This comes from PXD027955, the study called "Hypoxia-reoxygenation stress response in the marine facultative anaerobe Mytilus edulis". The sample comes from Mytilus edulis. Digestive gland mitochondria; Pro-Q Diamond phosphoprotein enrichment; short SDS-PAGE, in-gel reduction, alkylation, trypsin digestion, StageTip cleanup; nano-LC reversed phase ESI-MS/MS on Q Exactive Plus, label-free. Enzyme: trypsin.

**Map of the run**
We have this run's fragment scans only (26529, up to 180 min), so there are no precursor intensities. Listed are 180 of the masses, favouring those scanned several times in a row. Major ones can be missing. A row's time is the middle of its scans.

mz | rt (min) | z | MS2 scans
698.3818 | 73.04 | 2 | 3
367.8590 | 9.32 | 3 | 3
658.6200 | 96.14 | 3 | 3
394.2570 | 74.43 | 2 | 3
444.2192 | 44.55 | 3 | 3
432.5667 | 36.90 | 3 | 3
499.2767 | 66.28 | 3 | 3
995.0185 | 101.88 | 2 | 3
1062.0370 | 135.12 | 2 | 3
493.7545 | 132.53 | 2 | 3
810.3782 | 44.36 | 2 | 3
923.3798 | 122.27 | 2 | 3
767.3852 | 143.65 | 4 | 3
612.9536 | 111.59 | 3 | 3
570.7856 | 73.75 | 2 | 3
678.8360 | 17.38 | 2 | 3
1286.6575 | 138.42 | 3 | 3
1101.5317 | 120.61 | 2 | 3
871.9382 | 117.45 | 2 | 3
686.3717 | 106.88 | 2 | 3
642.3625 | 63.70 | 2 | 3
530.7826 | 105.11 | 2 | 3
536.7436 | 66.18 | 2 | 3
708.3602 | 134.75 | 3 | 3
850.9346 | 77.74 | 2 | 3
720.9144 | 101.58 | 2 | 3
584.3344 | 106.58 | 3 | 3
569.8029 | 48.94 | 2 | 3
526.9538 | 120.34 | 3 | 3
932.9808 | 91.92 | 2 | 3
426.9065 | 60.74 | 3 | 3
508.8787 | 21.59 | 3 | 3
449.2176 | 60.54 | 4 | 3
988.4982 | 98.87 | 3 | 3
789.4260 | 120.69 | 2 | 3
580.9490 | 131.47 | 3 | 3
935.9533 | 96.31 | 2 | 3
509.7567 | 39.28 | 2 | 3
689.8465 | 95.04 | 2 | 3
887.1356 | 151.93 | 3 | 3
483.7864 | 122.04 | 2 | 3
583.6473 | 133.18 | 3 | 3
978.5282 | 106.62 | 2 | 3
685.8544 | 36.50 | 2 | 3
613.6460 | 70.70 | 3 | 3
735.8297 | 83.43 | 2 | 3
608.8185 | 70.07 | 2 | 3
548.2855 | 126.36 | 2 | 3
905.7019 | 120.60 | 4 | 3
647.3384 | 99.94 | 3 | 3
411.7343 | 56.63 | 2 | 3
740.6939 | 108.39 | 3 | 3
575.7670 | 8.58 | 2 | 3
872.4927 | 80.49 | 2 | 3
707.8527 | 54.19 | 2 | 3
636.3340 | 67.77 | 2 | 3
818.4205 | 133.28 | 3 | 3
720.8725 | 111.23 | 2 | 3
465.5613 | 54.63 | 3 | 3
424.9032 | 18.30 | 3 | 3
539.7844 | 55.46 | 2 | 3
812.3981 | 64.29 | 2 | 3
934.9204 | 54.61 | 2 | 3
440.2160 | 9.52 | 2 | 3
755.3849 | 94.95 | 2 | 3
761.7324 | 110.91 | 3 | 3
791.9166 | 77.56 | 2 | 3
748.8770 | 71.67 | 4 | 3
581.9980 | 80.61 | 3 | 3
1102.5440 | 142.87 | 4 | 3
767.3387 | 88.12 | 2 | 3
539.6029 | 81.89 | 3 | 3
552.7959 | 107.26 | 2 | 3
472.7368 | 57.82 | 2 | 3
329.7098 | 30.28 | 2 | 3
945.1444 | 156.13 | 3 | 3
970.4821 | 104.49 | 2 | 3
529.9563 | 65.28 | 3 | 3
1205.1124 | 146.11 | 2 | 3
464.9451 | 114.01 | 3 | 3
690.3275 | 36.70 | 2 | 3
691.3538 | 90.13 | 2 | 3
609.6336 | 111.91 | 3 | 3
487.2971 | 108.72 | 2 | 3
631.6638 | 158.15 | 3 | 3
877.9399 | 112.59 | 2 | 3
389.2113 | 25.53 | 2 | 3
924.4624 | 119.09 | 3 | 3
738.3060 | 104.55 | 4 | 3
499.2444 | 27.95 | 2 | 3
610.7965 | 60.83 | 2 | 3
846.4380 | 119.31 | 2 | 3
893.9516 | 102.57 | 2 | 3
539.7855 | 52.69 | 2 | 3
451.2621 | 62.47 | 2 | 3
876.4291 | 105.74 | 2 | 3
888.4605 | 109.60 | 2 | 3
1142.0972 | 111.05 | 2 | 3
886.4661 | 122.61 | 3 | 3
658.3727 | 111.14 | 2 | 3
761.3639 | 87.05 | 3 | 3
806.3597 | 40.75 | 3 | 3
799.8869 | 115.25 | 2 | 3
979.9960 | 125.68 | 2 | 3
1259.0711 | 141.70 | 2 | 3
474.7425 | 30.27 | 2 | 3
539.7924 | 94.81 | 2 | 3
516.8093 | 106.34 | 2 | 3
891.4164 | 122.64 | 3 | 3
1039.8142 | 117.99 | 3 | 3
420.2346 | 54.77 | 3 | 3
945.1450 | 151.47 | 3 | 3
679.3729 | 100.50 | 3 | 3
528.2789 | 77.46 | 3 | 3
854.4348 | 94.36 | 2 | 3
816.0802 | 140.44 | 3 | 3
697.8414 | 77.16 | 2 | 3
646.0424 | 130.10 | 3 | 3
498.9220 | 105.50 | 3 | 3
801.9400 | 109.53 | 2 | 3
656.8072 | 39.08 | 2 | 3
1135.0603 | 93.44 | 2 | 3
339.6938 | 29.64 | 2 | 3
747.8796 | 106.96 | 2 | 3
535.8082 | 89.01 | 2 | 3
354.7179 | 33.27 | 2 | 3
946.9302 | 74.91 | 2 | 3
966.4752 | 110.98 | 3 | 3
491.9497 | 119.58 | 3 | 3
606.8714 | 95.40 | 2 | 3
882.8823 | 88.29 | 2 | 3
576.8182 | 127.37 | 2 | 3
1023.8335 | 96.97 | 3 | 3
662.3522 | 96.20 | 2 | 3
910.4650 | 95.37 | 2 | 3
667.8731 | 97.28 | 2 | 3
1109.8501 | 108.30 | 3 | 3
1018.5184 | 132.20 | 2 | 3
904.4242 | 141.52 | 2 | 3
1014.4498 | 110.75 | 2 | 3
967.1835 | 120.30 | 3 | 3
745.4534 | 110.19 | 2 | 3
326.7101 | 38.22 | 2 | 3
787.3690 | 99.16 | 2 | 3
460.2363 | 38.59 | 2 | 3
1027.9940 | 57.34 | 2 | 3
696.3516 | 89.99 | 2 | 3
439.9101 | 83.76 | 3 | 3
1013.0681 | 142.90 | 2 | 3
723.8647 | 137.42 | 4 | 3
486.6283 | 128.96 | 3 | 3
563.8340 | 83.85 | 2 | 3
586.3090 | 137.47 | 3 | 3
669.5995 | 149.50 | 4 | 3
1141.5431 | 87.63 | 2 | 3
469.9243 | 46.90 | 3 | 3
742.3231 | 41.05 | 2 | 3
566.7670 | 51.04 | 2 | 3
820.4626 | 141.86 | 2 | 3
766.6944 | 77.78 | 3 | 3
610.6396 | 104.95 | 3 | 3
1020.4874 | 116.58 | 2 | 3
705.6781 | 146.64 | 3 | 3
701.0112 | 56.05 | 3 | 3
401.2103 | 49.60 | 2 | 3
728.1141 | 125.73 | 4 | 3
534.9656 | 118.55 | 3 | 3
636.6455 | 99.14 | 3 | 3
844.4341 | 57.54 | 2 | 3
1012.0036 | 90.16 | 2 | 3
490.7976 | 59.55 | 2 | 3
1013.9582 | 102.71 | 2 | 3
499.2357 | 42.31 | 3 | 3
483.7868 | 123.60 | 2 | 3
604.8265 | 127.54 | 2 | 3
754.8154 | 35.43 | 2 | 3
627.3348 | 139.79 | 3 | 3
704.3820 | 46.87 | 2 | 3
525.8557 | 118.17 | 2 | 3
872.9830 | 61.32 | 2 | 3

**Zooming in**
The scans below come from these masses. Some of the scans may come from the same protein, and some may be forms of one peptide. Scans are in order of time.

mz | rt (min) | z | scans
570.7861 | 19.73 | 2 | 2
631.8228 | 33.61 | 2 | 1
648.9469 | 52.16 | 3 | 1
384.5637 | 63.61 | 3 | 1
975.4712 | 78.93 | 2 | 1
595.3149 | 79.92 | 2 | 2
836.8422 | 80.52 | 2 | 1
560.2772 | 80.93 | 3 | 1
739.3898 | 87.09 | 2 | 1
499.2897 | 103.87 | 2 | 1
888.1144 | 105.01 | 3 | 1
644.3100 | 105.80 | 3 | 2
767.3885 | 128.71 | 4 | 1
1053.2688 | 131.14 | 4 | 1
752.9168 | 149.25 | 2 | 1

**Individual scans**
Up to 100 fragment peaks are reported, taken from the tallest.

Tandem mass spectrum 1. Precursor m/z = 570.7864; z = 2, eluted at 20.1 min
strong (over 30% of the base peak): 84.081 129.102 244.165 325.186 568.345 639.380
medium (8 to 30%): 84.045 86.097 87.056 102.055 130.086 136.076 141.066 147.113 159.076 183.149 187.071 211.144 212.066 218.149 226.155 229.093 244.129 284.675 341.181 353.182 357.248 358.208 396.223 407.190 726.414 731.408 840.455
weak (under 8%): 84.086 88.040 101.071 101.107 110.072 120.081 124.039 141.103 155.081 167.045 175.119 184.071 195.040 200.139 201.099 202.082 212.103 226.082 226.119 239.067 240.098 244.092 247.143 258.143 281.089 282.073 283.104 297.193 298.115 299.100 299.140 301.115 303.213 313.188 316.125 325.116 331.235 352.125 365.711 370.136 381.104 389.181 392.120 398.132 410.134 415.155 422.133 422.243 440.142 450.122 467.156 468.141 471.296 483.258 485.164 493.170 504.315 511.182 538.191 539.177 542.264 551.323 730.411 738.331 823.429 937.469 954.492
Fragment ions:
y(1) 147.113
y(2) 244.165
y(3) 358.208
y(4) 471.296
y(5) 568.345
y(5)^2+ 284.675
y(6) 639.380
y(7) 726.414
y(8) 840.455
y(9) 954.492
b(2) 187.071
b(3) 301.115
b(4) 415.155
y(1)-H2O 129.102
y(1)-NH3 130.086
y(2)-H2O 226.155
y(3)-NH3 341.181
y(5)-NH3 551.323
y(8)-NH3 823.429
y(9)-NH3 937.469
b(3)-H2O 283.104
b(4)-NH3 398.132
b(5)-NH3 485.164
a(2) 159.076
int PL-CO 183.149
int NS-H2O 184.071
int NN-CO 201.099
int NS 202.082
int PL 211.144
int NP 212.103
int EN-H2O 226.082
int NN 229.093
int EN 244.092
int NNS-H2O 298.115
int NNS 316.125
int PLN 325.186
int APLN 396.223
imm(E-H2O) 84.045
imm(K-NH3) 84.081
imm(L/I) 86.097
imm(N) 87.056
imm(K) 101.107
imm(E) 102.055
First choice: GENNSAPLNPK [almost certain]

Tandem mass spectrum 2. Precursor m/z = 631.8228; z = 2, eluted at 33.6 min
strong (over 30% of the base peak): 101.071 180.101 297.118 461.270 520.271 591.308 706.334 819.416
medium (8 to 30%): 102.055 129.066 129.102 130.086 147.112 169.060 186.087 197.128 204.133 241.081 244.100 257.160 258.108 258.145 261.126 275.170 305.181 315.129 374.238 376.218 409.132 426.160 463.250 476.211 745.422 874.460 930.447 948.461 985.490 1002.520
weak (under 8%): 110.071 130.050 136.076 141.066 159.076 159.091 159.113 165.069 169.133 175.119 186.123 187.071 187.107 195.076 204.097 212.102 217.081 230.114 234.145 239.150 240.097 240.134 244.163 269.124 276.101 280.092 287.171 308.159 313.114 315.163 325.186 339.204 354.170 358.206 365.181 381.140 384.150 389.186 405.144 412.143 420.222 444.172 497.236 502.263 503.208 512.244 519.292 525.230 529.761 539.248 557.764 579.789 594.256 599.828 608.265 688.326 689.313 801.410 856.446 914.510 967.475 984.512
Fragment ions:
y(1) 147.112
y(2) 275.170
y(3) 374.238
y(4) 461.270
y(7) 745.422
y(8) 874.460
y(9) 1002.520
b(2) 261.126
b(3) 389.186
y(1)-H2O 129.102
y(1)-NH3 130.086
y(2)-H2O 257.160
y(2)-NH3 258.145
y(8)-H2O 856.446
y(9)-H2O 984.512
y(9)-NH3 985.490
b(2)-CH4SO 197.128
b(3)-CH4SO 325.186
imm(Q) 101.071
imm(E) 102.055
First choice: LM[Oxidation]QENGISVQK [almost certain]
Likely also present: EGQELDAGSATGK (2+), giving b(2) 187.071, y(2) 204.133, y(3) 305.181, b(3) 315.129, y(4) 376.218, b(4) 444.172, y(5) 463.250, y(6) 520.271, y(7) 591.308, y(8) 706.334, y(9) 819.416, y(10) 948.461

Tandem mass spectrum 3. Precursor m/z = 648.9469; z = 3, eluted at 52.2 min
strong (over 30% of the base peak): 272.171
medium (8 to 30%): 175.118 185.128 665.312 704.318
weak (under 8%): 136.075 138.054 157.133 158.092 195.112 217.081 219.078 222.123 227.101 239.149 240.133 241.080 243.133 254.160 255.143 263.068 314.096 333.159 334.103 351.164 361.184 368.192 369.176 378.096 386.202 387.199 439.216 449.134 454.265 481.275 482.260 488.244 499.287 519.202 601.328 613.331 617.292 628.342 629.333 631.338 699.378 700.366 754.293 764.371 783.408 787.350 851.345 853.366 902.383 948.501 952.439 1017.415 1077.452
Fragment ions:
y(1) 175.118
y(2) 272.171
y(3) 387.199
y(4) 488.244
y(5) 617.292
y(6) 704.318
y(7) 851.345
b(3) 386.202
b(4) 499.287
y(1)-NH3 158.092
y(2)-H2O 254.160
y(2)-NH3 255.143
y(7)-CH4SO 787.350
y(8)-CH4SO 902.383
y(9)-CH4SO 1017.415
b(2)-H2O 239.149
b(2)-NH3 240.133
b(3)-H2O 368.192
b(3)-NH3 369.176
b(4)-H2O 481.275
b(4)-NH3 482.260
b(5)-H2O 628.342
b(5)-NH3 629.333
b(6)-H2O 699.378
b(6)-NH3 700.366
b(9)-NH3 1077.452
int SE 217.081
int AM[Oxidation] 219.078
int EI 243.133
int M[Oxidation]D 263.068
int AM[Oxidation]D 334.103
int M[Oxidation]DD 378.096
int AM[Oxidation]DD 449.134
First choice: QKEIFAM[Oxidation]DDM[Oxidation]SETDPR [almost certain]

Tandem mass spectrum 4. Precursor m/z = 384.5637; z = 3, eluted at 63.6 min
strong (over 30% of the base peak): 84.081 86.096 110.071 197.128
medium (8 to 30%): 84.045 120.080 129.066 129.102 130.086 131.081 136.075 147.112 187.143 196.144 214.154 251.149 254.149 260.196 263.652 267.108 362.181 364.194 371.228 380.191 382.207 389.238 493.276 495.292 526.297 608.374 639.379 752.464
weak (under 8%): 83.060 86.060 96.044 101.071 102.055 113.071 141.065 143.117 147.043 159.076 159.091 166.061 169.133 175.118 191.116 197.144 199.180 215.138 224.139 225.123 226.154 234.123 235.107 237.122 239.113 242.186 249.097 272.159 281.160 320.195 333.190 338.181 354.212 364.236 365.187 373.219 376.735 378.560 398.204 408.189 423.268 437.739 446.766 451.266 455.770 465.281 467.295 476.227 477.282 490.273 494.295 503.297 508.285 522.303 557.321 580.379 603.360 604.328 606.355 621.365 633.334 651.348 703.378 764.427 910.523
Fragment ions:
y(1) 147.112
y(2) 260.196
y(3) 389.238
y(4) 526.297
y(4)^2+ 263.652
y(5) 639.379
y(5)^2+ 320.195
y(6) 752.464
y(6)^2+ 376.735
y(8)^2+ 455.770
y(1)-H2O 129.102
y(1)-NH3 130.086
y(2)-H2O 242.186
y(3)-H2O 371.228
y(4)-H2O 508.285
y(5)-H2O 621.365
y(8)-H2O^2+ 446.766
b(2)-H2O 224.139
b(2)-NH3 225.123
b(3)-H2O 281.160
b(4)-H2O 382.207
b(5)-H2O 495.292
b(6)-H2O 608.374
b(7)-H2O^2+ 373.219
b(8)-H2O^2+ 437.739
a(1) 101.071
a(2) 214.154
precursor-H2O^3+ 378.560
int GT-CO 131.081
int GT-H2O 141.065
int GT 159.076
int TL-CO 187.143
int TL-H2O 197.128
int TL 215.138
int HE-CO 239.113
int HE-H2O 249.097
int LH 251.149
int IGT-H2O 254.149
int HE 267.108
int IGT 272.159
int LHE-H2O 362.181
int LHE 380.191
int TLLH 465.281
int LLHE 493.276
imm(E-H2O) 84.045
imm(K-NH3) 84.081
imm(L/I) 86.096
imm(E) 102.055
imm(H) 110.071
First choice: QIGTLLHELK [almost certain]

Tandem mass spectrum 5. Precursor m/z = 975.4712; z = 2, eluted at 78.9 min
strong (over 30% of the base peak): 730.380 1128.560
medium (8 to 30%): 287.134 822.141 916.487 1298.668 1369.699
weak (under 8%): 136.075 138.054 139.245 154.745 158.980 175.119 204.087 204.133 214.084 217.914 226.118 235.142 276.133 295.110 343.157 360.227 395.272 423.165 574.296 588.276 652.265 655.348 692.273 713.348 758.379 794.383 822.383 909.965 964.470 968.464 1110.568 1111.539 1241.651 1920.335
Fragment ions:
y(1) 175.119
y(7) 730.380
y(9) 916.487
y(11) 1128.560
y(12) 1241.651
y(13) 1298.668
y(14) 1369.699
b(3) 287.134
b(6) 652.265
b(8) 822.383
y(7)-NH3 713.348
y(11)-H2O 1110.568
y(11)-NH3 1111.539
b(6)-CH4SO 588.276
b(7)-NH3 692.273
b(8)-CH4SO 758.379
a(8) 794.383
int QF 276.133
int FM[Oxidation] 295.110
First choice: TGQFM[Oxidation]AGIPDSVPSSAVNR [highly likely]

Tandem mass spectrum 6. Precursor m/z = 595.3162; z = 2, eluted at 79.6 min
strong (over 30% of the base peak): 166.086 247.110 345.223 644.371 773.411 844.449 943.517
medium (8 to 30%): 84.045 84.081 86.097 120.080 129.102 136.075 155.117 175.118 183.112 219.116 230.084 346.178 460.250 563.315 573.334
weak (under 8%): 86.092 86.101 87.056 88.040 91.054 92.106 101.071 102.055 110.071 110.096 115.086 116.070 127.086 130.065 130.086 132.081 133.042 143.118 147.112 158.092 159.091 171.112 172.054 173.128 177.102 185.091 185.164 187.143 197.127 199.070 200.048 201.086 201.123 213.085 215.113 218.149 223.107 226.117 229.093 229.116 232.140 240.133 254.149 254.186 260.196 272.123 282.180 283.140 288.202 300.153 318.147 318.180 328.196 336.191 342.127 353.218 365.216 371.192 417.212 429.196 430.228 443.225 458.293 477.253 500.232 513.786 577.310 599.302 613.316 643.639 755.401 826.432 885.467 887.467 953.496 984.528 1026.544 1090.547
Fragment ions:
y(1) 175.118
y(2) 232.140
y(3) 345.223
y(4) 460.250
y(5) 573.334
y(6) 644.371
y(7) 773.411
y(8) 844.449
y(9) 943.517
y(10) 1090.547
b(2) 247.110
b(3) 346.178
b(4) 417.212
y(1)-NH3 158.092
y(2)-NH3 215.113
y(3)-NH3 328.196
y(4)-NH3 443.225
y(7)-H2O 755.401
y(8)-H2O 826.432
b(2)-CH4SO 183.112
b(3)-CH4SO 282.180
b(4)-CH4SO 353.218
a(2) 219.116
a(3) 318.180
precursor-CH4SO^2+ 563.315
int VA-CO 143.118
int VA 171.112
int AE 201.086
int LD-CO 201.123
int LD 229.116
int AEA 272.123
int VAE 300.153
int M[Oxidation]VA 318.147
int VAEA 371.192
int EALD 429.196
imm(E-H2O) 84.045
imm(L/I) 86.097
imm(D) 88.040
imm(E) 102.055
First choice: VM[Oxidation]VAEALDIGR [almost certain]

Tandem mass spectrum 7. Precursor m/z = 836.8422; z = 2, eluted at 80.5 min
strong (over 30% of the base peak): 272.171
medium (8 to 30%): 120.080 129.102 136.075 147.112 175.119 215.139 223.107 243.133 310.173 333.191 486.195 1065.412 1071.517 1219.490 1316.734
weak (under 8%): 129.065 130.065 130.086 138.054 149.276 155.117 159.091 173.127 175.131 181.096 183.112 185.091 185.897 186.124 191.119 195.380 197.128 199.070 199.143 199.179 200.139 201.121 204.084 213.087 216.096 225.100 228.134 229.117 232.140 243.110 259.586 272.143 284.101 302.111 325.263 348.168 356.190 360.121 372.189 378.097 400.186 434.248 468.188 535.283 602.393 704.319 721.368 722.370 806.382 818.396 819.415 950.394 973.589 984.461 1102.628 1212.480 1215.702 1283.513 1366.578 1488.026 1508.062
Against scan 3, this peptide measures about 272.15 Da lighter. The peaks in common include that scan's y(1), y(2) and y(6).
Fragment ions:
y(1) 175.119
y(2) 272.171
y(6) 704.319
y(8) 950.394
y(9) 1065.412
b(2) 243.133
y(11)-CH4SO 1219.490
b(3)-H2O 372.189
a(2) 215.139
int DP-CO 185.091
int DP 213.087
int M[Oxidation]DD 378.097
imm(F) 120.080
First choice: EIFAM[Oxidation]DDMSETDPR [almost certain]

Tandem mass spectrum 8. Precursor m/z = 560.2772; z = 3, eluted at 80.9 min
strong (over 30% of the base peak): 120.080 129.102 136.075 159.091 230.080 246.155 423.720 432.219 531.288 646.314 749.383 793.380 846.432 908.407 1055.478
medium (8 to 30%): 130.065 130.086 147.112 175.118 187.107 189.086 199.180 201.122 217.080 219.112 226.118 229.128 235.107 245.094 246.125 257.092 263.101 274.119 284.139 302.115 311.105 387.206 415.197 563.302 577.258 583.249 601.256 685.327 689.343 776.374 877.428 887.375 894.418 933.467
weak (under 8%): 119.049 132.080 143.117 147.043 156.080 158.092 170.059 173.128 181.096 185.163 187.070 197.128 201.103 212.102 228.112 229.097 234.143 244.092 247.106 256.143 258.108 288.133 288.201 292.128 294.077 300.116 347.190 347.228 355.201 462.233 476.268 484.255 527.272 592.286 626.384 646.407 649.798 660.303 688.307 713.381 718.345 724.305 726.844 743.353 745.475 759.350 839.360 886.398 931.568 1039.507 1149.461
Fragment ions:
y(1) 147.112
y(3) 347.190
y(6) 689.343
y(7) 776.374
y(8) 877.428
y(12)^2+ 646.314
b(2) 274.119
b(3) 387.206
b(4) 484.255
b(6) 688.307
y(1)-H2O 129.102
y(1)-NH3 130.086
y(7)-NH3 759.350
a(2) 246.125
First choice: C[Carbamidomethyl]LIPM[Oxidation]GITSENVAEK via the M+1 peak [highly likely]

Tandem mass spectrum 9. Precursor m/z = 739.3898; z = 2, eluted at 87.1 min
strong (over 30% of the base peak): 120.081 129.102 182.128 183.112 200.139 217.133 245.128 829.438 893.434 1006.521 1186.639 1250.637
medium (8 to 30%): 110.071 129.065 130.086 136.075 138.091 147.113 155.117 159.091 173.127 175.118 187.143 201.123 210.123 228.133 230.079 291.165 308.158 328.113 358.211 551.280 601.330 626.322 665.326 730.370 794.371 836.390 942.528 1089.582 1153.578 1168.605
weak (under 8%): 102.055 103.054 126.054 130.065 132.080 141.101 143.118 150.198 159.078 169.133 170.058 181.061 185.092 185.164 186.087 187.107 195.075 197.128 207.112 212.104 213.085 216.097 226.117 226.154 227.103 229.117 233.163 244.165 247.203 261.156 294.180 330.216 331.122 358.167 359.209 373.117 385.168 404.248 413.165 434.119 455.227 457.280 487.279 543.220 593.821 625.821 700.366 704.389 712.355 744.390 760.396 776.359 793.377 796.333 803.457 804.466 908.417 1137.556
Fragment ions:
y(1) 147.113
y(3) 291.165
y(4) 404.248
y(5) 551.280
y(6) 665.326
y(7) 794.371
y(8) 893.434
y(9) 1006.521
y(10) 1153.578
y(11) 1250.637
y(11)^2+ 625.821
b(2) 228.133
y(1)-H2O 129.102
y(1)-NH3 130.086
y(6)-CH4SO 601.330
y(7)-H2O 776.359
y(8)-CH4SO 829.438
y(10)-CH4SO 1089.582
y(11)-CH4SO 1186.639
y(11)-CH4SO^2+ 593.821
b(2)-H2O 210.123
b(3)-NH3 308.158
b(4)-NH3 455.227
a(2) 200.139
precursor-H2O^2+ 730.370
int PFI 358.211
int VPFI 457.280
int PFIVEN 700.366
imm(E) 102.055
imm(F) 120.081
First choice: QVPFIVENM[Oxidation]LGSK [almost certain]

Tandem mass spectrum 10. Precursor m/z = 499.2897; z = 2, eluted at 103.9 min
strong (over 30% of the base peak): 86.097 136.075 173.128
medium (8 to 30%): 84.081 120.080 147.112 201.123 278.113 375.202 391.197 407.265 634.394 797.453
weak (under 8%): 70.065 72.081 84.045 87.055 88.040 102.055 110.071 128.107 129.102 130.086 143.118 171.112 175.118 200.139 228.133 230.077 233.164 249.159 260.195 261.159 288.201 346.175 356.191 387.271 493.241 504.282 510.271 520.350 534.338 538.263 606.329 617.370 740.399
Fragment ions:
y(1) 147.112
y(2) 260.195
y(3) 407.265
y(4) 520.350
y(5) 634.394
y(6) 797.453
b(2) 201.123
y(1)-H2O 129.102
y(1)-NH3 130.086
y(5)-NH3 617.370
b(3)-H2O 346.175
a(2) 173.128
int NL-CO 200.139
int NL 228.133
int LF-CO 233.164
int LF 261.159
int YN 278.113
int NLF 375.202
int LYN 391.197
int LYNL 504.282
int YNLF 538.263
imm(K-NH3) 84.081
imm(L/I) 86.097
imm(N) 87.055
imm(F) 120.080
imm(Y) 136.075
First choice: SLYNLFIK [almost certain]

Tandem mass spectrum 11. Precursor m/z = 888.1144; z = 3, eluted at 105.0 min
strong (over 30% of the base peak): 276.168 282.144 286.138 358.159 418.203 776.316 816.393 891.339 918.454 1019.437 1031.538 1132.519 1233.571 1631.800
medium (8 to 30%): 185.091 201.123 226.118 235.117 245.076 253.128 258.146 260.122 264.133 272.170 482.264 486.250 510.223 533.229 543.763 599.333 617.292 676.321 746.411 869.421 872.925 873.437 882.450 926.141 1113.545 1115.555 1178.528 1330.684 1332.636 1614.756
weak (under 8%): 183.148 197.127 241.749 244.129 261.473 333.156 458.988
Fragment ions:
y(3) 418.203
y(4) 533.229
y(6) 776.316
y(7) 891.339
y(8) 1019.437
y(8)^2+ 510.223
y(9) 1132.519
y(10) 1233.571
y(10)^2+ 617.292
y(11) 1332.636
y(14) 1631.800
y(14)^2+ 816.393
y(19)^2+ 1115.555
b(3) 286.138
b(6) 676.321
b(8) 918.454
b(9) 1031.538
b(12) 1330.684
y(14)-NH3 1614.756
a(3) 258.146
int TV 201.123
int KD 244.129
int DE 245.076
int FK 276.168
int DEI 358.159
First choice: DGLFKDEIIPTTVTIKDQDDNER [almost certain]

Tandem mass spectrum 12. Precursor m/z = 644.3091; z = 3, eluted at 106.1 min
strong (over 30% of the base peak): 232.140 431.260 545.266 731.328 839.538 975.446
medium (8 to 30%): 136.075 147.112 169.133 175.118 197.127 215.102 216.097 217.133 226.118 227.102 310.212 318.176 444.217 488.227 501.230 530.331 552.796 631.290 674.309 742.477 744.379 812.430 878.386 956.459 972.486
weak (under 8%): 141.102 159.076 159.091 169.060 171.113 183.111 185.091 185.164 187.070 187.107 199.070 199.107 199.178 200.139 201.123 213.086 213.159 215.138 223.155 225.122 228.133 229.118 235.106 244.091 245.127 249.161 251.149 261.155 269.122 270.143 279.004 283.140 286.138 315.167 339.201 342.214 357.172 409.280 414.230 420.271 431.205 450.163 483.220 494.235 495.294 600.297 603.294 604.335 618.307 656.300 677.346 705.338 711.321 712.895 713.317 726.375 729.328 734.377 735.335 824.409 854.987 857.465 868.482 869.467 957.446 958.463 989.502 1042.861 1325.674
Fragment ions:
y(1) 175.118
y(2) 232.140
y(4) 444.217
y(5) 545.266
y(6) 674.309
y(7) 731.328
y(8) 878.386
y(9) 975.446
y(9)^2+ 488.227
b(2) 215.102
b(3) 286.138
b(5) 501.230
b(6) 600.297
b(7) 729.328
b(9) 956.459
y(6)-H2O 656.300
y(7)-H2O 713.317
y(9)-H2O 957.446
b(5)-H2O 483.220
b(7)-H2O 711.321
b(8)-H2O 824.409
a(2) 187.107
int SQV 315.167
int QVE 357.172
First choice: VDASQVEINPFGETPDGR [almost certain]

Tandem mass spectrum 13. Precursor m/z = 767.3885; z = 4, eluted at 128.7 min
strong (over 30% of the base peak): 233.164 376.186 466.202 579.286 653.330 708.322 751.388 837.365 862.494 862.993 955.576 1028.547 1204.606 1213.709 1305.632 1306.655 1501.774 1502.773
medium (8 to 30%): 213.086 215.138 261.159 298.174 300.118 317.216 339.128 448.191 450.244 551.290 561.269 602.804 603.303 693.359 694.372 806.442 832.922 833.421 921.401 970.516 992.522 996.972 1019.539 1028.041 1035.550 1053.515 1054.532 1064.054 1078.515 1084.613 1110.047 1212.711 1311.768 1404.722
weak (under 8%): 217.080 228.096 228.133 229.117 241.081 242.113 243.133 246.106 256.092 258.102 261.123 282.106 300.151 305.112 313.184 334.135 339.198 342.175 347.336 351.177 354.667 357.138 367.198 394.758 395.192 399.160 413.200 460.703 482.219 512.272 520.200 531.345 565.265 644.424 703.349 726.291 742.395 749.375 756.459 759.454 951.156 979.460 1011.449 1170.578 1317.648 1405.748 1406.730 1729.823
Fragment ions:
y(3) 317.216
y(5) 531.345
y(6) 644.424
y(7) 759.454
y(9) 955.576
y(10) 1084.613
y(11) 1212.711
y(12) 1311.768
y(14)^2+ 756.459
y(16)^2+ 862.494
y(18)^2+ 970.516
y(19)^2+ 1028.041
y(26)^2+ 1406.730
b(4) 351.177
b(5) 466.202
b(6) 579.286
b(7) 708.322
b(7)^2+ 354.667
b(8) 837.365
y(19)-NH3^2+ 1019.539
y(20)-H2O^2+ 1054.532
b(5)-H2O 448.191
b(6)-H2O 561.269
b(9)-H2O^2+ 460.703
a(6) 551.290
int PDS-H2O 282.106
int PDS 300.118
int PDSI 413.200
y(16)^2+ iso1 862.993
y(19)^2+ iso1 1028.547
y(11) iso1 1213.709
First choice: HGGVDIEETADTDPDSIVKEPVDILTGIK via the M+3 peak [almost certain]

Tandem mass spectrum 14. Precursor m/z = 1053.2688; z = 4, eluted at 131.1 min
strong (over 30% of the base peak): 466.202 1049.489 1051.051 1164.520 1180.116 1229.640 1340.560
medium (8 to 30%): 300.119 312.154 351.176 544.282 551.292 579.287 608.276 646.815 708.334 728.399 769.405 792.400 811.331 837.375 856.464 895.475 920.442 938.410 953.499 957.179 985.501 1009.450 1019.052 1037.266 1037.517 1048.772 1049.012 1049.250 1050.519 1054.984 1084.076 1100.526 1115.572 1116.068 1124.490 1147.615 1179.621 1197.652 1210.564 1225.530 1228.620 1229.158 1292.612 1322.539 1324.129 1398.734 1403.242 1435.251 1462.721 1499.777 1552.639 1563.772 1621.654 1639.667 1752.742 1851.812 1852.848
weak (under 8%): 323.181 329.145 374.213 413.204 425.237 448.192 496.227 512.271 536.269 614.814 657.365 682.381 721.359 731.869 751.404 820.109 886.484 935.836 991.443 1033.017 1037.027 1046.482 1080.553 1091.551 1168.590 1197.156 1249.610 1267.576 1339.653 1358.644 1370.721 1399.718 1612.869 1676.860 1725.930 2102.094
Fragment ions:
y(3) 374.213
y(5) 608.276
y(6) 721.359
y(7) 792.400
y(9) 1049.489
y(10) 1164.520
y(11) 1292.612
y(11)^2+ 646.815
y(13) 1462.721
y(13)^2+ 731.869
y(14) 1563.772
y(15) 1676.860
y(16)^2+ 895.475
y(19)^2+ 1051.051
y(20)^2+ 1115.572
y(21)^2+ 1179.621
y(22)^2+ 1229.158
y(24)^3+ 886.484
y(26)^2+ 1435.251
y(26)^3+ 957.179
b(4) 351.176
b(5) 466.202
b(6) 579.287
b(7) 708.334
b(8) 837.375
b(9) 938.410
b(10) 1009.450
b(11) 1124.490
b(12) 1225.530
b(13) 1340.560
b(15) 1552.639
b(16) 1639.667
b(17) 1752.742
b(18) 1851.812
b(20)^2+ 1054.984
b(23)^2+ 1210.564
y(5)-CH4SO 544.282
y(6)-CH4SO 657.365
y(7)-CH4SO 728.399
y(8)-CH4SO 856.464
y(9)-CH4SO 985.501
y(10)-CH4SO 1100.526
y(11)-CH4SO 1228.620
y(11)-CH4SO^2+ 614.814
y(13)-CH4SO 1398.734
y(14)-CH4SO 1499.777
y(15)-CH4SO 1612.869
y(19)-CH4SO^2+ 1019.052
y(21)-CH4SO^2+ 1147.615
y(22)-CH4SO^2+ 1197.156
y(26)-CH4SO^2+ 1403.242
b(5)-H2O 448.192
b(10)-H2O 991.443
b(10)-H2O^2+ 496.227
b(13)-H2O 1322.539
b(16)-H2O 1621.654
b(16)-H2O^2+ 811.331
b(20)-NH3^2+ 1046.482
a(4) 323.181
a(6) 551.292
precursor-NH3^4+ 1048.772
int PDS 300.119
int PVD 312.154
int EQA 329.145
int PDSI 413.204
int PVDI 425.237
int PDSIV 512.271
y(20)^2+ iso1 1116.068
y(21)^2+ iso1 1180.116
y(22)-CH4SO^2+ iso1 1197.652
First choice: HGGVDIEETADTDPDSIVKEPVDILTGIKDEQALSM[Oxidation]AQR via the M+1 peak [almost certain]

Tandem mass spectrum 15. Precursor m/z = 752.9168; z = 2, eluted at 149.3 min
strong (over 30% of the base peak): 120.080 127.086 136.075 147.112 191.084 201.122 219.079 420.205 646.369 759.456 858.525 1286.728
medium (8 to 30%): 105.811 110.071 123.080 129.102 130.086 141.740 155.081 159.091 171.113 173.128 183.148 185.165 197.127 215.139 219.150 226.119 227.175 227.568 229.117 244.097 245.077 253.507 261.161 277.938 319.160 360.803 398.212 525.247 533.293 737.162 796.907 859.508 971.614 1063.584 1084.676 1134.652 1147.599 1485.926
Fragment ions:
y(1) 147.112
y(3) 319.160
y(4) 420.205
y(5) 533.293
y(6) 646.369
y(7) 759.456
y(8) 858.525
y(9) 971.614
b(2) 219.079
y(1)-H2O 129.102
y(1)-NH3 130.086
b(2)-CH4SO 155.081
a(2) 191.084
First choice: M[Oxidation]ASDLLVLLLTGDK [almost certain]

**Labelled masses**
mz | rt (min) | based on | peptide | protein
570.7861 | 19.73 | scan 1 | GENNSAPLNPK | ACAA1 (A0A8S3Q8A2)
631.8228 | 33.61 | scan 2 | LM[Oxidation]QENGISVQK | Succinate--CoA ligase [GDP-forming] subunit beta, mitochondrial (A0A8S3UPA7)
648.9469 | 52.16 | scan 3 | QKEIFAM[Oxidation]DDM[Oxidation]SETDPR | Succinate--CoA ligase [GDP-forming] subunit beta, mitochondrial (A0A8S3UPA7)
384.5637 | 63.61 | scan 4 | QIGTLLHELK | ACAA1 (A0A8S3Q8A2)
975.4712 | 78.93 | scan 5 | TGQFM[Oxidation]AGIPDSVPSSAVNR | ACAA1 (A0A8S3Q8A2)
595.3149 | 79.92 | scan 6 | VM[Oxidation]VAEALDIGR | Succinate--CoA ligase [GDP-forming] subunit beta, mitochondrial (A0A8S3UPA7)
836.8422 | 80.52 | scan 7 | EIFAM[Oxidation]DDMSETDPR | Succinate--CoA ligase [GDP-forming] subunit beta, mitochondrial (A0A8S3UPA7)
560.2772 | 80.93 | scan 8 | C[Carbamidomethyl]LIPM[Oxidation]GITSENVAEK via the M+1 peak | ACAA1 (A0A8S3Q8A2)
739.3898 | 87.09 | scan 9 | QVPFIVENM[Oxidation]LGSK | Succinate--CoA ligase [GDP-forming] subunit beta, mitochondrial (A0A8S3UPA7)
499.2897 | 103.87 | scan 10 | SLYNLFIK | Succinate--CoA ligase [GDP-forming] subunit beta, mitochondrial (A0A8S3UPA7)
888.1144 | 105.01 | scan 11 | DGLFKDEIIPTTVTIKDQDDNER | ACAA1 (A0A8S3Q8A2)
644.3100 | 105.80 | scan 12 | VDASQVEINPFGETPDGR | Succinate--CoA ligase [GDP-forming] subunit beta, mitochondrial (A0A8S3UPA7)
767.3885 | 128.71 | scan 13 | HGGVDIEETADTDPDSIVKEPVDILTGIK via the M+3 peak | Succinate--CoA ligase [GDP-forming] subunit beta, mitochondrial (A0A8S3UPA7)
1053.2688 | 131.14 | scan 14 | HGGVDIEETADTDPDSIVKEPVDILTGIKDEQALSM[Oxidation]AQR via the M+1 peak | Succinate--CoA ligase [GDP-forming] subunit beta, mitochondrial (A0A8S3UPA7)
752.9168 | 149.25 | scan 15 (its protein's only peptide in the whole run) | M[Oxidation]ASDLLVLLLTGDK | Rap1 GTPase-GDP dissociation stimulator 1 (A0A8S3PTK3) (rests on one peptide)

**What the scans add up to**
- Scans 1, 4, 5, 8 and 11: 5 peptides of ACAA1 (MEDL_8492, A0A8S3Q8A2). These scans cover residues 101-119, 156-166, 176-190, 215-237 and 384-393 of its 422 residues.
- Scans 2, 3, 6, 7, 9, 10, 12, 13 and 14: 9 peptides of Succinate--CoA ligase [GDP-forming] subunit beta, mitochondrial (MEDL_56265, A0A8S3UPA7). These scans cover residues 43-53, 107-119, 135-145, 167-205, 222-247 and 265-280 of its 441 residues.